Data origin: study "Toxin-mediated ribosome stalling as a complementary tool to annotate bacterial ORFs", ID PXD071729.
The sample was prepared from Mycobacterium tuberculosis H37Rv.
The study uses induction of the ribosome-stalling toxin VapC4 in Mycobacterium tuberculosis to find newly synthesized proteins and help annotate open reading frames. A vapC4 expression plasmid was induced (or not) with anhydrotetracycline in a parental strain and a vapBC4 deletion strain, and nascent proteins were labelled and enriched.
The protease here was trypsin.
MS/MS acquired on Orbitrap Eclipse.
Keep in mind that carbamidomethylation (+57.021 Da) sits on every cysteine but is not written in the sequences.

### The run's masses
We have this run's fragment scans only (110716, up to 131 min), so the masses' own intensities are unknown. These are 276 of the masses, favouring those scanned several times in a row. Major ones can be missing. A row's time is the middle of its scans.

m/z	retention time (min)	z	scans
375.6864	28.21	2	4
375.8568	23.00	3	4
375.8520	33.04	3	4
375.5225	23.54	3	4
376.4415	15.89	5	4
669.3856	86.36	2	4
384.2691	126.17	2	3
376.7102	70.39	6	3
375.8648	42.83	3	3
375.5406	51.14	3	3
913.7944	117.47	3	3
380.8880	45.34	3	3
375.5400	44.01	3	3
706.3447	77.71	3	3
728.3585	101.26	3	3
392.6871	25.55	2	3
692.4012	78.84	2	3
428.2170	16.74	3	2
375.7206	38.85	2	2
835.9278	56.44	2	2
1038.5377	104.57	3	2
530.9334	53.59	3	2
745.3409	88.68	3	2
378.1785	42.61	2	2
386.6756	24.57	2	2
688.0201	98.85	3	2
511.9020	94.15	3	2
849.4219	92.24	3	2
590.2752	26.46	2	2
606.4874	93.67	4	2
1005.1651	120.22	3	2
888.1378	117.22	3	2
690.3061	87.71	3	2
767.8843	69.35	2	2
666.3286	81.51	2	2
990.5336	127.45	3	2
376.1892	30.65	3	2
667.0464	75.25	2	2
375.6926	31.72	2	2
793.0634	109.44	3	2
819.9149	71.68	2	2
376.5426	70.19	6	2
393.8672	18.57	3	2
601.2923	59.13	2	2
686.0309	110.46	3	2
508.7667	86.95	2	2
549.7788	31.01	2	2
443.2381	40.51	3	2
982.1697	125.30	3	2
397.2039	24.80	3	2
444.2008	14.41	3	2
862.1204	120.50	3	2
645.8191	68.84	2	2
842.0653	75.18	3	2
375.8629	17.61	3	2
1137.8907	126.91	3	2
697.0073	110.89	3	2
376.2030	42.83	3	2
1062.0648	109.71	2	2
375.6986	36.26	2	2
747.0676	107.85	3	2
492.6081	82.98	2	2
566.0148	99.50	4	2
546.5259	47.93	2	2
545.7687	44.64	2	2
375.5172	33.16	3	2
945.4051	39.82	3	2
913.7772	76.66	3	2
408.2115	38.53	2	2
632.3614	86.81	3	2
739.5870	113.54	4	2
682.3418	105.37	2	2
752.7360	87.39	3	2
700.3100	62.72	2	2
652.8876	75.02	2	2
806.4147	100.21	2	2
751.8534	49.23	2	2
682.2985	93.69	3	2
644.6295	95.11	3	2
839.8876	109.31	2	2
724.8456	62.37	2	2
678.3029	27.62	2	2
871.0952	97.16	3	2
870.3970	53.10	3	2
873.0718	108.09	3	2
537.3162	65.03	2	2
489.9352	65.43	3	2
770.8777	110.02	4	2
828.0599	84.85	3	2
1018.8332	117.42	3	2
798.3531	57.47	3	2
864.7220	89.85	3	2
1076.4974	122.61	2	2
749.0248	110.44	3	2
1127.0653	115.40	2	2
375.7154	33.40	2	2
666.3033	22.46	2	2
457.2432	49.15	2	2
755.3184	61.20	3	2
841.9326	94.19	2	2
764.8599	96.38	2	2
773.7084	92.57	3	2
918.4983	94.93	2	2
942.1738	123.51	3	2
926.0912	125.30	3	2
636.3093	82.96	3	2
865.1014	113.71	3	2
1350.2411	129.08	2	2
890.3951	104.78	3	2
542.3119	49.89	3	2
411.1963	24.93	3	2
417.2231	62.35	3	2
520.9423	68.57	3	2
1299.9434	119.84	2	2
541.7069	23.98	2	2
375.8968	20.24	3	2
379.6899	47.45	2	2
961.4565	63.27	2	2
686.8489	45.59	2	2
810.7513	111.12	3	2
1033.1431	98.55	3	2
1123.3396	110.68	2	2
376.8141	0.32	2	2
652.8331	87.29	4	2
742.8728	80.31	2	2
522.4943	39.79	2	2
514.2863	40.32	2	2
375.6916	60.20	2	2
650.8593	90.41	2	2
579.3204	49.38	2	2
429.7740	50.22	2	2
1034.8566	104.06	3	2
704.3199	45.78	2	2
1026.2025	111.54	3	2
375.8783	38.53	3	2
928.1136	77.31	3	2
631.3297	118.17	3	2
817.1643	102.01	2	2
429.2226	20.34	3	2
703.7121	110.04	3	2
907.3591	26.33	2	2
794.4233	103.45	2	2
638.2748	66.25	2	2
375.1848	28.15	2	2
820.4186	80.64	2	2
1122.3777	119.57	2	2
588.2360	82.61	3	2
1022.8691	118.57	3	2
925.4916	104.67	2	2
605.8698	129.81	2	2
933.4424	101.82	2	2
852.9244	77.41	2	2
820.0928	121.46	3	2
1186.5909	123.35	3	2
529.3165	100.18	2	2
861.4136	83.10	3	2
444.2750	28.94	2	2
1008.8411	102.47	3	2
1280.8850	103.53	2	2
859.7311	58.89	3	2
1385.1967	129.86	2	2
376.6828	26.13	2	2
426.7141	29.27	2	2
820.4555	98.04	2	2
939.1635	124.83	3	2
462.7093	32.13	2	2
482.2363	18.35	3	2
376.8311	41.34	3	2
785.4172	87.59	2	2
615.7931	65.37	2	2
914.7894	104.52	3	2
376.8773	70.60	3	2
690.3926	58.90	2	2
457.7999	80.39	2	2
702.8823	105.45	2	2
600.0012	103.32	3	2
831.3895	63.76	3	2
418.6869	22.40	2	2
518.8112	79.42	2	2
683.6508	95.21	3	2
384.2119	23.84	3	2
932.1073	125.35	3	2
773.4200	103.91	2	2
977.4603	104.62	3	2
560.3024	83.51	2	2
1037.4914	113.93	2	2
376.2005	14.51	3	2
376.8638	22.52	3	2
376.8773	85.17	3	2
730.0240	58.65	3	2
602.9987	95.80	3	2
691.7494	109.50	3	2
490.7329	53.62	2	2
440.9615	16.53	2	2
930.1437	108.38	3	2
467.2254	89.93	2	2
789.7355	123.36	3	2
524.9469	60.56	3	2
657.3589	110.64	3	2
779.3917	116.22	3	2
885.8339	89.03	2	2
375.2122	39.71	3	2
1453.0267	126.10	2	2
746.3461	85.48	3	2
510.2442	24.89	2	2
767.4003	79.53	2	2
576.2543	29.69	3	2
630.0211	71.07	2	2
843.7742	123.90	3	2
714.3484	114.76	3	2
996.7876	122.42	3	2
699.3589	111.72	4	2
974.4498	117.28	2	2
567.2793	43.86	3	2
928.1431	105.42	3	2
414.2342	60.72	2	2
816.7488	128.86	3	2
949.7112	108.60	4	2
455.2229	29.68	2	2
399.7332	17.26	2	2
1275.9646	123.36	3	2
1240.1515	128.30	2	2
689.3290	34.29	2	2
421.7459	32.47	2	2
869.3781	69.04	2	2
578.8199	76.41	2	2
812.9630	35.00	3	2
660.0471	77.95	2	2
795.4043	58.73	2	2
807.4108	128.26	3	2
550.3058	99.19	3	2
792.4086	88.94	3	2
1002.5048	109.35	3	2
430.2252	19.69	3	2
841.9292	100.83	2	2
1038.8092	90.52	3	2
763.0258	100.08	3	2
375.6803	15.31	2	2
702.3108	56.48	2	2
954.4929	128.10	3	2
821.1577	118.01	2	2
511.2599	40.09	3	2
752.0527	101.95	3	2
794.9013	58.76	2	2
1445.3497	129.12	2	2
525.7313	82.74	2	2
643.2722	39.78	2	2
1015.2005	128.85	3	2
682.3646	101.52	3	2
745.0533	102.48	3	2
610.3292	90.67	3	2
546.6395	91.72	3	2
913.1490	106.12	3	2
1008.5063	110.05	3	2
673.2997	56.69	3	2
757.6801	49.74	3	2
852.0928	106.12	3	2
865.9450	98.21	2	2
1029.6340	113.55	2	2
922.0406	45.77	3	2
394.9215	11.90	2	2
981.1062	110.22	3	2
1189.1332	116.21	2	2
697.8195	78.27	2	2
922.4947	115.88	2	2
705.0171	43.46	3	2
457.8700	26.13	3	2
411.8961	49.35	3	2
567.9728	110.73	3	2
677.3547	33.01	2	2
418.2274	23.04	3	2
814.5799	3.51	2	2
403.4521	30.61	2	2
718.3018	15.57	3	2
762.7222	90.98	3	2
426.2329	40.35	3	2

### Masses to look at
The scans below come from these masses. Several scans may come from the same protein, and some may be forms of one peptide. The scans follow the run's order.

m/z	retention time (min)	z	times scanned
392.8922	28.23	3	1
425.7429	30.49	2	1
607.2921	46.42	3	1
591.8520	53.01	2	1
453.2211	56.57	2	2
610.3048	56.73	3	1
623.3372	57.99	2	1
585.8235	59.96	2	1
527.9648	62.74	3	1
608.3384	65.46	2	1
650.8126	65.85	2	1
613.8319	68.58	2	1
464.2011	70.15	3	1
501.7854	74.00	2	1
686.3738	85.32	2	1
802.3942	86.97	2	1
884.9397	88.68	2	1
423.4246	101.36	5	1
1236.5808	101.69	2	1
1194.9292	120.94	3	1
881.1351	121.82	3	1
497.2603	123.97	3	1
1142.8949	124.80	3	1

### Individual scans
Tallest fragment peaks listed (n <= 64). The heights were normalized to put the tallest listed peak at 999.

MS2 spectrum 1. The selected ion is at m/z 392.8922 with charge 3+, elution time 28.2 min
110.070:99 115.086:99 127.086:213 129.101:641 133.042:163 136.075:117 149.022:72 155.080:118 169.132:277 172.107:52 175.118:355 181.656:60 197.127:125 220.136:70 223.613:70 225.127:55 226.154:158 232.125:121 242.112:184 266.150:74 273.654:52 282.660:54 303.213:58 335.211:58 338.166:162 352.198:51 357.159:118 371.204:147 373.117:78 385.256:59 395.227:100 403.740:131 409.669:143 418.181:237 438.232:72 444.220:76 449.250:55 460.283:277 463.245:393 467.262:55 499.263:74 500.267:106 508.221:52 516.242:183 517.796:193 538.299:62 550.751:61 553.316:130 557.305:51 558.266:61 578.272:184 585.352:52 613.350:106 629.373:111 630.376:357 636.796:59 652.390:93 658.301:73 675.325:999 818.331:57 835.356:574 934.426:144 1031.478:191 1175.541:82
Hits: {"AADLHQRPLR": "very strong"}
Identified fragments: {"immonium H": 110.070, "a2": 115.086, "y1": 175.118, "y5(2+)": 335.211, "y3": 385.256, "y6-17(2+)": 395.227, "y6(2+)": 403.740, "y7(2+)": 460.283, "y8(2+)": 517.796, "y9(2+)": 553.316, "y5-17": 652.390}
Apparently also in the isolation window: APKPGSPVCPDCKR/4 at m/z 392.95, with y2 303.213, y3 463.245, b6 538.299, y4 578.272, y5 675.325, y6 835.356, y7 934.426, y8 1031.478

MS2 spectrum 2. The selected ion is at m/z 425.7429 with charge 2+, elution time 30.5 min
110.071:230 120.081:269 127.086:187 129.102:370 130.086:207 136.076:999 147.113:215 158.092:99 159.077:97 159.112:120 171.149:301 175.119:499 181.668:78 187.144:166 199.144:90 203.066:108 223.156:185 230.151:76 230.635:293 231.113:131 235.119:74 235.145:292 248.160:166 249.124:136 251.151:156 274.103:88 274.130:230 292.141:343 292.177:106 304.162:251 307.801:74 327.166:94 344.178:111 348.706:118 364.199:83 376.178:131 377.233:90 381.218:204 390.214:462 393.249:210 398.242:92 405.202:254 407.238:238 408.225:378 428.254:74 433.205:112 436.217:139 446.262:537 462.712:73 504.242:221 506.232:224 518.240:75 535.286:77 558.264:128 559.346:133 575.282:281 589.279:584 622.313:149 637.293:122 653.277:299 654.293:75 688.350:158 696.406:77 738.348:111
Hits: {"GPHIPTTK": "very strong"}
Identified fragments: {"immonium H": 110.071, "a2": 127.086, "y1-18": 129.102, "y1-17": 130.086, "y1": 147.113, "y2-18": 230.151, "y2": 248.160, "b3-18": 274.130, "b3": 292.141, "y6(2+)": 348.706, "y4-18": 428.254, "y4": 446.262, "y5": 559.346, "y6": 696.406}

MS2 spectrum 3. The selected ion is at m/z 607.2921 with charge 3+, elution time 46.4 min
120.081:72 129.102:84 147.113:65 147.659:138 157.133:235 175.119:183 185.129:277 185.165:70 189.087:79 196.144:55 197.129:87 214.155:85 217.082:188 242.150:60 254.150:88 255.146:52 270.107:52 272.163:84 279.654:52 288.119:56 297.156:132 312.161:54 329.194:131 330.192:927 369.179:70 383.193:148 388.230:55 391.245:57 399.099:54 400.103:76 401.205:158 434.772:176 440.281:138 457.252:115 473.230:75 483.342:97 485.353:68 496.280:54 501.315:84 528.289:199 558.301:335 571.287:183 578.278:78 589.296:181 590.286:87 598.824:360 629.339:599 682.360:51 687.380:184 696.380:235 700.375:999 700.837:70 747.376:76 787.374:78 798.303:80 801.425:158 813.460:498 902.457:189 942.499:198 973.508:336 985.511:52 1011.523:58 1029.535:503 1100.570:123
Hits: {"(+42.01)-SAPAQPAPGVDGGDPSQAR": "strong"}
Identified fragments: {"y1": 175.119, "y5(2+)": 279.654, "b4": 369.179, "y5": 558.301, "y12(2+)": 578.278, "y8": 787.374}
Apparently also in the isolation window: LASELATAQGPR/2 at m/z 607.33, with b2 185.129, b3 272.163, y3 329.194, b4 401.205, y4 457.252, y5 528.289, y6 629.339, y7 700.375, y8 813.460, y9 942.499, y10 1029.535, y11 1100.570

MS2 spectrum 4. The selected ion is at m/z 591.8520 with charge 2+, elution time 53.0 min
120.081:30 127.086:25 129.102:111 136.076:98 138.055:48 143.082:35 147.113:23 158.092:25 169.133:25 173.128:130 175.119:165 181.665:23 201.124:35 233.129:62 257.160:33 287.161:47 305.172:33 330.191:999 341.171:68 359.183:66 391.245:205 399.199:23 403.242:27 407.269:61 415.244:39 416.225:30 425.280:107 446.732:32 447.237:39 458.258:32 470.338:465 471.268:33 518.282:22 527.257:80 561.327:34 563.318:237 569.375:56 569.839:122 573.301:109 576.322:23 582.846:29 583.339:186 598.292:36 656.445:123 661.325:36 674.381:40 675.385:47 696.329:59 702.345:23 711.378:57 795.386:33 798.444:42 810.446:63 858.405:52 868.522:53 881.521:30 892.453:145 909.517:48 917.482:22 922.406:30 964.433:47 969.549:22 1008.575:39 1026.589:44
Hits: {"RGTPDAIVVVR": "very strong"}
Identified fragments: {"y1-17": 158.092, "y1": 175.119, "y2-17": 257.160, "b5": 527.257, "precursor-18(2+)": 582.846, "precursor-17(2+)": 583.339, "b6": 598.292, "y6": 656.445, "b7": 711.378, "b8": 810.446, "y8": 868.522, "a9": 881.521, "b9": 909.517, "b10": 1008.575, "y10": 1026.589}

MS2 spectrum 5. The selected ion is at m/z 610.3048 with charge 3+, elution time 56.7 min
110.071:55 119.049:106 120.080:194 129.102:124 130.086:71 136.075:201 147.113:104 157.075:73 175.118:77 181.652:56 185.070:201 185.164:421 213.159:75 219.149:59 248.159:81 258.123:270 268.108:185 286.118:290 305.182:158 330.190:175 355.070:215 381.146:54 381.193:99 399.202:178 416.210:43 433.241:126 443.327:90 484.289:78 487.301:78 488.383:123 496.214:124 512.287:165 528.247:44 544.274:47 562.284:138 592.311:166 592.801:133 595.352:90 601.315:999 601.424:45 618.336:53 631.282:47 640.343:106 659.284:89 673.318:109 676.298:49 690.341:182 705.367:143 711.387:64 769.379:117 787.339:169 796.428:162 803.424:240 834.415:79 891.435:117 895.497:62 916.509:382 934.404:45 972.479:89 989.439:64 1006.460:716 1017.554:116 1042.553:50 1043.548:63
Hits: {"HTEAGYQFVNSPHITK": "very strong"}
Identified fragments: {"immonium H": 110.071, "immonium F": 120.080, "y1-18": 129.102, "y1-17": 130.086, "immonium Y": 136.075, "y1": 147.113, "y2": 248.159, "b5": 496.214, "y5": 595.352, "a6": 631.282, "b6": 659.284, "b7": 787.339, "y7": 796.428, "y8": 895.497, "b8": 934.404, "y9": 1042.553, "y9 iso1": 1043.548}

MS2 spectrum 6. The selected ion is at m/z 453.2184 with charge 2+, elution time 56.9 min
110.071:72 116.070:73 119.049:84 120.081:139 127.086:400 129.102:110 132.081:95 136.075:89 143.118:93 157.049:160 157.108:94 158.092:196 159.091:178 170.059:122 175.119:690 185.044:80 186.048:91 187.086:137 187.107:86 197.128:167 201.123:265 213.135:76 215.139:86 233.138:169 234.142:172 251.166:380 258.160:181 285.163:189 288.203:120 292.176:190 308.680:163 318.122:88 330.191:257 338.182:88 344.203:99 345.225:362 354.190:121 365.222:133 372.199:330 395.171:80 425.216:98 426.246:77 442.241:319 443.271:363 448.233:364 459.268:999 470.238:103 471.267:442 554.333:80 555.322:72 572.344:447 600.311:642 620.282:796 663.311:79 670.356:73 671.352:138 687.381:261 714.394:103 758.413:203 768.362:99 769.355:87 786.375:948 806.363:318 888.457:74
Hits: {"VWGDLCR": "strong"}
Identified fragments: {"y1-18": 157.108, "y1-17": 158.092, "immonium W": 159.091, "y1": 175.119, "a2": 258.160, "y2-17": 318.122, "y6-17(2+)": 395.171, "y3": 448.233, "y5": 620.282, "y6": 806.363}

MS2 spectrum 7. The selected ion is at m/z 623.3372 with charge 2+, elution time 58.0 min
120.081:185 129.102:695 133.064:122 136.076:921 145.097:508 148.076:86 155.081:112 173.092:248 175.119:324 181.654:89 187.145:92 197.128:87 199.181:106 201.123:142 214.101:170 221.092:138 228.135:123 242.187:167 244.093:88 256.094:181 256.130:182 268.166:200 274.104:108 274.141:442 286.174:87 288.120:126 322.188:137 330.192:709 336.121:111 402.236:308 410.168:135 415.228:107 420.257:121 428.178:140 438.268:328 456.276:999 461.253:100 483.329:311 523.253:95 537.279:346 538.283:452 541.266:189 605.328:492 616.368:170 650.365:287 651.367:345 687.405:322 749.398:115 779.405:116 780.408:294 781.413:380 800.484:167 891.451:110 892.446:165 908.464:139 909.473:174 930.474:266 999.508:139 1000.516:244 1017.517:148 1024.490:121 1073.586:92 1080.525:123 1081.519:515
Hits: {"TADGTLATLKPGT": "very strong"}
Identified fragments: {"a2": 145.097, "b2-18": 155.081, "b2": 173.092, "y3-18": 256.130, "y3": 274.141, "b3": 288.120, "y4": 402.236, "b5-18": 428.178, "b6-18": 541.266, "y6": 616.368, "y7": 687.405, "y8": 800.484, "y11": 1073.586}
Apparently also in the isolation window: YGDQEISQFR/2 at m/z 621.79, with y1 175.119, b2 221.092, y2 322.188, b3 336.121, y4 537.279, y5 650.365, y6 779.405

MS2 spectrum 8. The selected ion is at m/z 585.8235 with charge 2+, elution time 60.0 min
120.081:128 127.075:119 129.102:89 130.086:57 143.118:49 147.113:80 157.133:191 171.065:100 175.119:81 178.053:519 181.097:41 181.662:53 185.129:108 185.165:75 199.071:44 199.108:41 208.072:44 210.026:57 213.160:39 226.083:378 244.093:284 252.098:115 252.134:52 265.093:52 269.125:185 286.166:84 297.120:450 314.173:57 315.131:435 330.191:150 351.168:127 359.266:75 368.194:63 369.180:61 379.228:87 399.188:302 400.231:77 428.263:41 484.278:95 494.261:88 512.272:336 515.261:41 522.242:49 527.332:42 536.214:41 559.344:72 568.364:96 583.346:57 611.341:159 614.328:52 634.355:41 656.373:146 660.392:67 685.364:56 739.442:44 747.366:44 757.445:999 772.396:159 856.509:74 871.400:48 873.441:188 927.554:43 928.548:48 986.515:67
Hits: {"ENAVPTAELVK": "very strong"}
Identified fragments: {"y1-18": 129.102, "y1-17": 130.086, "y1": 147.113, "b2-18": 226.083, "b2": 244.093, "b3-18": 297.120, "internal-AEL": 314.173, "b3": 315.131, "y3": 359.266, "y7(2+)": 379.228, "internal-PTAE": 399.188, "internal-PTAEL": 512.272, "y5": 559.344, "internal-PTAELV": 611.341, "y6": 660.392, "y7-18": 739.442, "y7": 757.445, "y8": 856.509, "y9": 927.554}

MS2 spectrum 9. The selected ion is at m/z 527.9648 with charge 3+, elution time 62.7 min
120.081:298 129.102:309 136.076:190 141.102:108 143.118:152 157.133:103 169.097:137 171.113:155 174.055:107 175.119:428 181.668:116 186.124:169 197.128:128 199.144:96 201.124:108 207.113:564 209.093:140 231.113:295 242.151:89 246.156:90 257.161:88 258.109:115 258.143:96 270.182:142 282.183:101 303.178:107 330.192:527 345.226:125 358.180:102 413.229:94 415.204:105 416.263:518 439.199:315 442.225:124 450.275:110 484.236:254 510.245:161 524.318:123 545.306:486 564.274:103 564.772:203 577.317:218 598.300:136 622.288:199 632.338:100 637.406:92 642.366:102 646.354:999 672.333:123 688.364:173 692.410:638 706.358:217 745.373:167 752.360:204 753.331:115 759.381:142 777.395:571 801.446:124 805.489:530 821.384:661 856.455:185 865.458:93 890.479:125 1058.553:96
Hits: {"VAGKPAPALMTEAVAR": "very strong"}
Identified fragments: {"a2": 143.118, "b2": 171.113, "y1": 175.119, "internal-AVA": 242.151, "y2": 246.156, "internal-AGK": 257.161, "internal-PAL": 282.183, "y3": 345.226, "y4": 416.263, "internal-PAPAL": 450.275, "b6": 524.318, "y5": 545.306, "y6": 646.354, "b8": 692.410, "y7-18": 759.381, "y7": 777.395, "b9": 805.489, "y8": 890.479}

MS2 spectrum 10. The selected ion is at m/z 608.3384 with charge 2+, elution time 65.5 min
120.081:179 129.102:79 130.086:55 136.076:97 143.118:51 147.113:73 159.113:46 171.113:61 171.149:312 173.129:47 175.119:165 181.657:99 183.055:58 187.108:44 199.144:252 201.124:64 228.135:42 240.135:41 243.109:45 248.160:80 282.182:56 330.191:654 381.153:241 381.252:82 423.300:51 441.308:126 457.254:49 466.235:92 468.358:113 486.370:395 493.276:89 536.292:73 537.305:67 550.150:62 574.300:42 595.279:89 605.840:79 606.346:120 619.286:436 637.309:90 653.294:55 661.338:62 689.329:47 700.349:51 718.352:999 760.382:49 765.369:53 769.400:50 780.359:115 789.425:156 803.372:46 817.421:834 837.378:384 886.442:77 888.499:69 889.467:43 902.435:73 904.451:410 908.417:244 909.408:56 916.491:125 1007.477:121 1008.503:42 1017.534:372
Hits: {"VVLSVGSNLGDR": "very strong"}
Identified fragments: {"a2": 171.149, "y1": 175.119, "b2": 199.144, "b4-18": 381.252, "y5": 574.300, "y6": 661.338, "y7-18": 700.349, "y7": 718.352, "y8": 817.421, "y9-18": 886.442, "y9": 904.451, "y10": 1017.534}
Apparently also in the isolation window: AREFDVVVAGGQESMTK/3 at m/z 608.64, with y1 147.113, y2 248.160, y4 466.235, y5 595.279, b5 619.286, y7 780.359, y8 837.378, y9 908.417, b8 916.491

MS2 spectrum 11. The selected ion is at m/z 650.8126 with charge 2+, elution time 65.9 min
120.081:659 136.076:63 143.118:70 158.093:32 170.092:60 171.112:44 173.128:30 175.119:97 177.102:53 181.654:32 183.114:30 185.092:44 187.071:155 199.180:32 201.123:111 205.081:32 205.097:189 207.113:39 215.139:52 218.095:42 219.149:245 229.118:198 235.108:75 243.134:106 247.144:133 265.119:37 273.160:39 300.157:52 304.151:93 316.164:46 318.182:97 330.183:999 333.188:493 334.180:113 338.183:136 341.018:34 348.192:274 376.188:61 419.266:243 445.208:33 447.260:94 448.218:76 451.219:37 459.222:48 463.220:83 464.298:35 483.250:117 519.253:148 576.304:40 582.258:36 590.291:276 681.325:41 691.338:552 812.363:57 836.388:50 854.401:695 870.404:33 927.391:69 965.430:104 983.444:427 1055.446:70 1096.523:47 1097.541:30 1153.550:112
Hits: {"FGLEYTAADGTR": "very strong"}
Identified fragments: {"immonium F": 120.081, "immonium Y": 136.076, "internal-GL-28": 143.118, "y1-17": 158.093, "internal-GL": 171.112, "y1": 175.119, "a2": 177.102, "internal-AD": 187.071, "b2": 205.097, "internal-LE-28": 215.139, "internal-LE": 243.134, "internal-YT": 265.119, "internal-GLE": 300.157, "y3-17": 316.164, "b3": 318.182, "y3": 333.188, "y4": 448.218, "internal-GLEY": 463.220, "y5": 519.253, "y6": 590.291, "y7": 691.338, "y8-18": 836.388, "y8": 854.401, "y9-18": 965.430, "y9": 983.444, "y10": 1096.523, "y11": 1153.550}

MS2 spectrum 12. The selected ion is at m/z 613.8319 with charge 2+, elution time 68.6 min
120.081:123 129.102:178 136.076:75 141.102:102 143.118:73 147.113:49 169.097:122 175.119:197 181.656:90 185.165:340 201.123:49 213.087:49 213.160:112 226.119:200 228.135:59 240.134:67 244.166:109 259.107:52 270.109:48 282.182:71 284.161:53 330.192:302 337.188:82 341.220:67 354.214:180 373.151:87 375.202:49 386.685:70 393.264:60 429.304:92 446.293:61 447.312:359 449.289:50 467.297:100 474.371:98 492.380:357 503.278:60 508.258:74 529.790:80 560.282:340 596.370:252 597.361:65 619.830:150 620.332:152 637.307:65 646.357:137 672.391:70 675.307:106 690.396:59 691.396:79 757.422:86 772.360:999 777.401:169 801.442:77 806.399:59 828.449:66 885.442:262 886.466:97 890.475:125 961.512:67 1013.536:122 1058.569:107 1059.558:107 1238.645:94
Relative to scan 9, this peptide measures about 355.22 Da lighter. Recurring here: scan 9's y1, y6, y7 and y8. Moved by the same mass: that scan's b6 to 169.097 (b2 here), b8 to 337.188 (b4 here).
Hits: {"PAPALMTEAVAR": "strong"}
Identified fragments: {"a2": 141.102, "b2": 169.097, "y1": 175.119, "b4": 337.188, "y10(2+)": 529.790, "y6": 646.357, "y7": 777.401, "y8": 890.475, "y9": 961.512, "y10": 1058.569}

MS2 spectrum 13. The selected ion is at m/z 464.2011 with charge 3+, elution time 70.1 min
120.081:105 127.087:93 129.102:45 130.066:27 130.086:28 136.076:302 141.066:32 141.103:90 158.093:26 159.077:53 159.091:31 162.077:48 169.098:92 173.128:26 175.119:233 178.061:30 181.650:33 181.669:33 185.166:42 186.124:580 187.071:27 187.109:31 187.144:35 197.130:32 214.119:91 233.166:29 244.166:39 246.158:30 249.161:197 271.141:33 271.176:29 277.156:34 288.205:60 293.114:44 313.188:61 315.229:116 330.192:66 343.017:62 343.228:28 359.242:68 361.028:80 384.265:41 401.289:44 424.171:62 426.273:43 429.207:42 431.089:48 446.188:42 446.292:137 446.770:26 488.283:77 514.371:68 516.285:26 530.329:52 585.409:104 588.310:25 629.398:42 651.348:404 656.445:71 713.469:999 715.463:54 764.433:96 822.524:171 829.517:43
Hits: unidentified
Several fragments fit a peptide of similar m/z: NVGAAILIR/2 at m/z 463.79, with y1 175.119, b2 214.119, b3 271.141, y2 288.205, y3 401.289, y4 514.371, y5 585.409, y6 656.445, y7 713.469

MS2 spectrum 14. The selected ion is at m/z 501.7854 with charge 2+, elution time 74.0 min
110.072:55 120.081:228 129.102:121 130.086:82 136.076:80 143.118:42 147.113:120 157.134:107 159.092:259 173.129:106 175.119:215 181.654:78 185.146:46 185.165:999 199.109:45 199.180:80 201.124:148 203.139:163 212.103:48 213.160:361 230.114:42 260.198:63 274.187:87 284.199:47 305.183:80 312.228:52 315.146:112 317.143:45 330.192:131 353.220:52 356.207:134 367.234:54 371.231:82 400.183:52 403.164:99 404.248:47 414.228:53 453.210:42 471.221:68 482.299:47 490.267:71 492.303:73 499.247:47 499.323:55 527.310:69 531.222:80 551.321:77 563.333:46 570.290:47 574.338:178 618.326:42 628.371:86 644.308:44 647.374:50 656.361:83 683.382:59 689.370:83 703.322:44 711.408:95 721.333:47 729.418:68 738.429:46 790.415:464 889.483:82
Hits: {"LVTDWQLK": "very strong"}
Identified fragments: {"y1-18": 129.102, "y1-17": 130.086, "y1": 147.113, "immonium W": 159.092, "internal-VT-28": 173.129, "a2": 185.165, "internal-VT": 201.124, "b2": 213.160, "y2": 260.198, "internal-WQ": 315.146, "y3-17": 371.231, "internal-TDW": 403.164, "internal-TDWQ": 531.222, "y4": 574.338, "y5": 689.370, "y6": 790.415, "y7": 889.483}

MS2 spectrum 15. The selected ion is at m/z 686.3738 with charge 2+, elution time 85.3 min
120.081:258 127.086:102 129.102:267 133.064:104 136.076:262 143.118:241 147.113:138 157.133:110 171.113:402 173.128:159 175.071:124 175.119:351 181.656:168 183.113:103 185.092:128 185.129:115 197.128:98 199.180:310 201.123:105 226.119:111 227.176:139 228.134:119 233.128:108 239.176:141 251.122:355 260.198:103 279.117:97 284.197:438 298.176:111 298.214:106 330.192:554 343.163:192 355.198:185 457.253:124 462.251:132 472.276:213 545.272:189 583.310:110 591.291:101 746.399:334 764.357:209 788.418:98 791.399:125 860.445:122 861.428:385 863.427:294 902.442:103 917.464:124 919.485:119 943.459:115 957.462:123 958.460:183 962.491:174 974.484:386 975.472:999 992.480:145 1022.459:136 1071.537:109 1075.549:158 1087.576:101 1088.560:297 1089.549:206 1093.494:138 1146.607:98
Hits: {"GLLPGNGSM(+15.99)VAALR": "weak"}
Identified fragments: {"a2": 143.118, "b2": 171.113, "y1": 175.119, "b3": 284.197, "y7-17": 746.399, "y9-17": 917.464, "y10-17": 974.484, "y11-17": 1071.537, "y11": 1088.560}
Apparently also in the isolation window: LLALVVSTGGDATR/2 at m/z 686.90, with b2 227.176, b3 298.214, y8 764.357, y9 863.427, y10 962.491, y12 1146.607

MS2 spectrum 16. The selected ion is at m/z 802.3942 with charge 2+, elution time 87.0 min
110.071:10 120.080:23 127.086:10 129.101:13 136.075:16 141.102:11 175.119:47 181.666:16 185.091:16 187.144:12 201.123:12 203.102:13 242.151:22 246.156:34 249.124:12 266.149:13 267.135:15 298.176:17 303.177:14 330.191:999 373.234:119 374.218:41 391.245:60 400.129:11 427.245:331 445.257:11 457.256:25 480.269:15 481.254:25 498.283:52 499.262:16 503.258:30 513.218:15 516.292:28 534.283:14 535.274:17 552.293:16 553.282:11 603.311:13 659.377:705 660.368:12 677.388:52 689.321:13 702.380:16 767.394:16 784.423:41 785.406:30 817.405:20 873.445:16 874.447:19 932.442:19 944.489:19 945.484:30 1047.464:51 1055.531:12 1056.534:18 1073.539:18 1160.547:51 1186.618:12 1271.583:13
Hits: {"TTLQIDDDVLEDAR": "strong"}
Identified fragments: {"y1": 175.119, "b2-18": 185.091, "b2": 203.102, "y2": 246.156, "b3-18": 298.176, "y5": 603.311, "y6": 702.380, "y7": 817.405, "y8": 932.442, "y9": 1047.464, "y10": 1160.547, "y11-17": 1271.583}

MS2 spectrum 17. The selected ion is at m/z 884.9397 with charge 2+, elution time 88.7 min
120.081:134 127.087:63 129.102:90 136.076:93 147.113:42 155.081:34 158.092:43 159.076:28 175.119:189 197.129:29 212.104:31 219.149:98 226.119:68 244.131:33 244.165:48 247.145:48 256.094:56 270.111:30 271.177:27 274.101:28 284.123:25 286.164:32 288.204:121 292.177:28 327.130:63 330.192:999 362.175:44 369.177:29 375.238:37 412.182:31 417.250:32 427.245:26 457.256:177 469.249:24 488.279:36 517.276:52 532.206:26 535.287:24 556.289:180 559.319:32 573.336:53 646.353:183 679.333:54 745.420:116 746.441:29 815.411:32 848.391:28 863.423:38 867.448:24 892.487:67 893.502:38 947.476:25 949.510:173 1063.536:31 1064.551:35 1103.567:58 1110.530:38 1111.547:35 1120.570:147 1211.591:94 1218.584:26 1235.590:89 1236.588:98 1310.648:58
Hits: none found

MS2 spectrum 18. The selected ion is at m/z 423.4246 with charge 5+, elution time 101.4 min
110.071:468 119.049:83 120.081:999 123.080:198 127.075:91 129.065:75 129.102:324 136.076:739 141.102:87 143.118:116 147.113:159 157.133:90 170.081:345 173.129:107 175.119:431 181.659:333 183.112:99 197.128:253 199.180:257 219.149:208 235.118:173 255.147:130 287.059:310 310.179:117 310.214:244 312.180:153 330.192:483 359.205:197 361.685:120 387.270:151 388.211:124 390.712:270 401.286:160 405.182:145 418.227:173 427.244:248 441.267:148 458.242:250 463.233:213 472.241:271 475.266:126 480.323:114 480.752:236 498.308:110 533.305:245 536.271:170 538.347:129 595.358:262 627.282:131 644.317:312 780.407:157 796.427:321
Relative to scan 5, the neutral mass is about 284.19 Da heavier. The peaks in common include that scan's y1, y5 and y7. Moved by the same mass: scan 5's b5 to 780.407 (b7 here).
Hits: {"RKHTEAGYQFVNSPHITK": "strong"}
Identified fragments: {"immonium H": 110.071, "immonium F": 120.081, "y1-18": 129.102, "immonium Y": 136.076, "y1": 147.113, "b7(2+)": 390.712, "b8-18(2+)": 463.233, "b8(2+)": 472.241, "y4": 498.308, "b9(2+)": 536.271, "y5": 595.358, "b7": 780.407, "y7": 796.427}

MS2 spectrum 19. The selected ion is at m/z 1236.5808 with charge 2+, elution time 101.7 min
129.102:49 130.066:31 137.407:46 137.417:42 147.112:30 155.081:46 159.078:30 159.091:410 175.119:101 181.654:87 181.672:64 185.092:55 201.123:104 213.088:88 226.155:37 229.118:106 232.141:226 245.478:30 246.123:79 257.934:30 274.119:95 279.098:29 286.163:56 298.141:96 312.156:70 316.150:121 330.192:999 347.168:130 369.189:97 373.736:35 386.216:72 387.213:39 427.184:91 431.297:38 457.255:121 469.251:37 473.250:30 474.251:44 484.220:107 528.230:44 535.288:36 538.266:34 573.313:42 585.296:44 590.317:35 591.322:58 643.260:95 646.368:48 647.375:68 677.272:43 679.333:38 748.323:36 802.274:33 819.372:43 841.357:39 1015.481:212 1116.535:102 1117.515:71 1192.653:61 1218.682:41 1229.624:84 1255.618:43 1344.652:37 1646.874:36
Hits: {"DLSWVPDVDTDITPVAANTDDGR": "very strong"}
Identified fragments: {"immonium W": 159.091, "y1": 175.119, "a2": 201.123, "b2": 229.118, "y2": 232.141, "b3-18": 298.141, "internal-VPD": 312.156, "b3": 316.150, "y3": 347.168, "internal-PDVD": 427.184, "b4-18": 484.220, "internal-PDVDT": 528.230, "internal-PDVDTD": 643.260, "y7": 748.323, "y10": 1015.481, "y11": 1116.535, "y12": 1229.624, "y13": 1344.652}

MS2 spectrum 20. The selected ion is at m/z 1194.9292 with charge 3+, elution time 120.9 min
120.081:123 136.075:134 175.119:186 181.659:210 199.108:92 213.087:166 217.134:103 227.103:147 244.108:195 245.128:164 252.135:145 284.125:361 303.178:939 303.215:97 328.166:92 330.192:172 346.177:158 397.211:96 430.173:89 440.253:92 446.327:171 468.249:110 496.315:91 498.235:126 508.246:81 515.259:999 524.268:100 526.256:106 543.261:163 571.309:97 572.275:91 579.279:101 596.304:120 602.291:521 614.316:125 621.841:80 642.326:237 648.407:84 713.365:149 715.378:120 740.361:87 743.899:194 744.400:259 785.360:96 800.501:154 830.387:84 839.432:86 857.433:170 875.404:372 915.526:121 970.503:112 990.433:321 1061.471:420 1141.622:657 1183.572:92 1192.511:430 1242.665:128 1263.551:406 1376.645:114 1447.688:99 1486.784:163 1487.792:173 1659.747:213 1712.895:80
Hits: {"LGIGPPITDGFYYDFDVPEPFTPEDLAALEKR": "strong"}
Identified fragments: {"immonium F": 120.081, "immonium Y": 136.075, "y1": 175.119, "y2": 303.215, "y10(2+)": 571.309, "y11(2+)": 621.841, "b7": 648.407, "y13(2+)": 743.899, "y13(2+) iso1": 744.400, "y7": 800.501, "y8": 915.526, "y10": 1141.622, "y11": 1242.665, "y13": 1486.784, "y13 iso1": 1487.792, "y15": 1712.895}
Apparently also in the isolation window: GWIDAVASGLGSSPATIIVEPDALAMADCLSPDQR/3 at m/z 1195.25, with b2 244.108, y2 303.178, y4 515.259, y5 602.291, b6 642.326, b7 713.365, y6 715.378, y7 875.404, b10 970.503, y8 990.433, y9 1061.471, y10 1192.511, y11 1263.551, y15 1659.747

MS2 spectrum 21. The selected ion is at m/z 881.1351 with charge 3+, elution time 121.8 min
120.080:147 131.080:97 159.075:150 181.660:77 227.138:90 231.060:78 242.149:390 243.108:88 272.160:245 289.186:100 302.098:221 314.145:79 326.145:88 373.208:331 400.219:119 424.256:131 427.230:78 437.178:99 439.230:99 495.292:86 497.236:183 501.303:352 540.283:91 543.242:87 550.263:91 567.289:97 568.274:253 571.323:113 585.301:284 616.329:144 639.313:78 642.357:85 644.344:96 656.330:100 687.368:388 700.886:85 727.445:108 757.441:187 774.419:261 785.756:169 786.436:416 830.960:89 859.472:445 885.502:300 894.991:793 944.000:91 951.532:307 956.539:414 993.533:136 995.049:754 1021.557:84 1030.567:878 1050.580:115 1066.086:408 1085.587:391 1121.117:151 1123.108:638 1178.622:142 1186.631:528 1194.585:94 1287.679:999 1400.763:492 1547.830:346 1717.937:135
Hits: {"DDAVAAIVAW(+3.99)IADRENAVPTAELVK": "very weak"}
Identified fragments: {"b2": 231.060, "b3": 302.098, "b6": 543.242, "b7": 656.330, "y7": 757.441, "y17(2+)": 944.000, "y18(2+)": 993.533, "y20(2+)": 1085.587, "y21(2+)": 1121.117}

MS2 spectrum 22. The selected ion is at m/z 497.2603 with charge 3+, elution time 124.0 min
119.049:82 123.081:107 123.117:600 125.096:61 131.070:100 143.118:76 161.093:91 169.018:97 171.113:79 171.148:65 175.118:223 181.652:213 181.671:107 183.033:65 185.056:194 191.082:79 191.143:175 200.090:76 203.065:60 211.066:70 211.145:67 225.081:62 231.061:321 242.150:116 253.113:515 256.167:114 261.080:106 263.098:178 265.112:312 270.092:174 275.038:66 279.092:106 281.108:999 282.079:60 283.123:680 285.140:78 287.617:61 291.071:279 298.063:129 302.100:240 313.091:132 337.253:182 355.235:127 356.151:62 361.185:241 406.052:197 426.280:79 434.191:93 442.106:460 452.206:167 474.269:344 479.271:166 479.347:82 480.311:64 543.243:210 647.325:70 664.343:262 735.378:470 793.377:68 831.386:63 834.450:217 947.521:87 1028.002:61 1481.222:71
Hits: {"DDAVAAIVAW(+3.99)IADR": "strong"}
Identified fragments: {"y1": 175.118, "a2": 203.065, "b2": 231.061, "internal-AVA": 242.150, "internal-AAI": 256.167, "b3": 302.100, "internal-VAAI": 355.235, "y3": 361.185, "y4": 474.269, "b6": 543.243, "y5-17": 647.325, "y5": 664.343, "y6": 735.378, "y7": 834.450}

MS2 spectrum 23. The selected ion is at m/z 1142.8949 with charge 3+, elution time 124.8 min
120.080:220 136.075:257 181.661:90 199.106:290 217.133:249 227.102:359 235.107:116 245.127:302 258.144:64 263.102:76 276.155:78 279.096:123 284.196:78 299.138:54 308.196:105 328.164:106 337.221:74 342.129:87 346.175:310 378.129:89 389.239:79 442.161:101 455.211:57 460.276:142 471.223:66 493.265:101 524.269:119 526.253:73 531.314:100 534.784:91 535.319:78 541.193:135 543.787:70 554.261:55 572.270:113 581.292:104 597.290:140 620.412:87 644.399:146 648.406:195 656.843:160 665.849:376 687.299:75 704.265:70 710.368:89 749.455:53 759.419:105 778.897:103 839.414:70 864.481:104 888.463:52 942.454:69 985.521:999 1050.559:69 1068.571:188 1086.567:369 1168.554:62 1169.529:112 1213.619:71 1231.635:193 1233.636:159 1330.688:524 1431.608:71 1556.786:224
Compared with scan 20, this peptide measures about 156.10 Da lighter. Shared peaks include that scan's b7. Moved by the same mass, divided by the ion's charge: scan 20's y7 to 644.399 (y6 here), y8 to 759.419 (y7 here), y10 to 985.521 (y9 here), y10(2+) to 493.265 (y9(2+) here), y11 to 1086.567 (y10 here).
Hits: {"LGIGPPITDGFYYDFDVPEPFTPEDLAALEK": "very strong"}
Identified fragments: {"immonium F": 120.080, "immonium Y": 136.075, "internal-TP": 199.106, "internal-PF-28": 217.133, "internal-PE": 227.102, "internal-DF-28": 235.107, "internal-PF": 245.127, "y2-18": 258.144, "internal-DF": 263.102, "y2": 276.155, "internal-YD": 279.096, "b3": 284.196, "internal-PPI": 308.196, "internal-PFT-18": 328.164, "internal-PED": 342.129, "internal-PFT": 346.175, "internal-DFD": 378.129, "y3": 389.239, "internal-YYD": 442.161, "internal-PEDL": 455.211, "y4": 460.276, "internal-PEPF": 471.223, "y9(2+)": 493.265, "internal-PPITD": 524.269, "internal-PEDLA": 526.253, "y5": 531.314, "y10-18(2+)": 534.784, "b6": 535.319, "internal-YDFD": 541.193, "y10(2+)": 543.787, "internal-PEPFT": 572.270, "internal-PPITDG": 581.292, "internal-PEDLAA": 597.290, "a7": 620.412, "y6": 644.399, "b7": 648.406, "y12-18(2+)": 656.843, "y12(2+)": 665.849, "internal-PFTPED": 687.299, "b8": 749.455, "y7": 759.419, "y14(2+)": 778.897, "b9": 864.481, "y8": 888.463, "y9": 985.521, "b11-18": 1050.559, "b11": 1068.571, "y10": 1086.567, "b12-18": 1213.619, "b12": 1231.635, "y11": 1233.636, "y12": 1330.688, "y14": 1556.786}

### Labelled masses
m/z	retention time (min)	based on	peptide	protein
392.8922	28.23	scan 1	AADLHQRPLR	Rv1692
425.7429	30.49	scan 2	GPHIPTTK	thrS
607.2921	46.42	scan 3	(+42.01)-SAPAQPAPGVDGGDPSQAR	thrS
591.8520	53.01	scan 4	RGTPDAIVVVR	thrS
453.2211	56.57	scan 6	VWGDLCR	thrS
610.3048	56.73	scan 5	HTEAGYQFVNSPHITK	thrS
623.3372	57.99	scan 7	TADGTLATLKPGT	papA2
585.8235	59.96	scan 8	ENAVPTAELVK	thrS
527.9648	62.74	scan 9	VAGKPAPALMTEAVAR	Rv1692
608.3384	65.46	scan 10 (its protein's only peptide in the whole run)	VVLSVGSNLGDR	folK (rests on one peptide)
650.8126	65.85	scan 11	FGLEYTAADGTR	thrS
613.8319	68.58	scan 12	PAPALMTEAVAR	Rv1692
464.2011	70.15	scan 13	not assigned	-
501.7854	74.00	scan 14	LVTDWQLK	Conserved protein (O06578)
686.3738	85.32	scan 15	GLLPGNGSM(+15.99)VAALR (uncertain)	Rv1692, if the peptide is right
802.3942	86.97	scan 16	TTLQIDDDVLEDAR	vapB39
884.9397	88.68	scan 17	not assigned	-
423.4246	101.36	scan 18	RKHTEAGYQFVNSPHITK	thrS
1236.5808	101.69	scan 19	DLSWVPDVDTDITPVAANTDDGR	thrS
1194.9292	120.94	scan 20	LGIGPPITDGFYYDFDVPEPFTPEDLAALEKR	thrS
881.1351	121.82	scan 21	DDAVAAIVAW(+3.99)IADRENAVPTAELVK (only a guess)	thrS, if the peptide is right
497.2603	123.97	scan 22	DDAVAAIVAW(+3.99)IADR	thrS
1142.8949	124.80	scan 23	LGIGPPITDGFYYDFDVPEPFTPEDLAALEK	thrS

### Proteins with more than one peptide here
- Scans 1, 9 and 12: 3 peptides of D-glycerol 3-phosphate phosphatase (Rv1692, O33194). These scans cover residues 183-198 and 314-323 of its 353 residues. Scan 15 may belong here too.
- Scans 2, 3, 4, 5, 6, 8, 11, 18, 19, 20, 22 and 23: 12 peptides of Threonine--tRNA ligase (thrS, P9WFT5). These scans cover residues 2-20, 41-51, 59-81, 105-136, 203-217, 310-327, 534-545 and 663-687 of its 692 residues. Scan 21 may belong here too.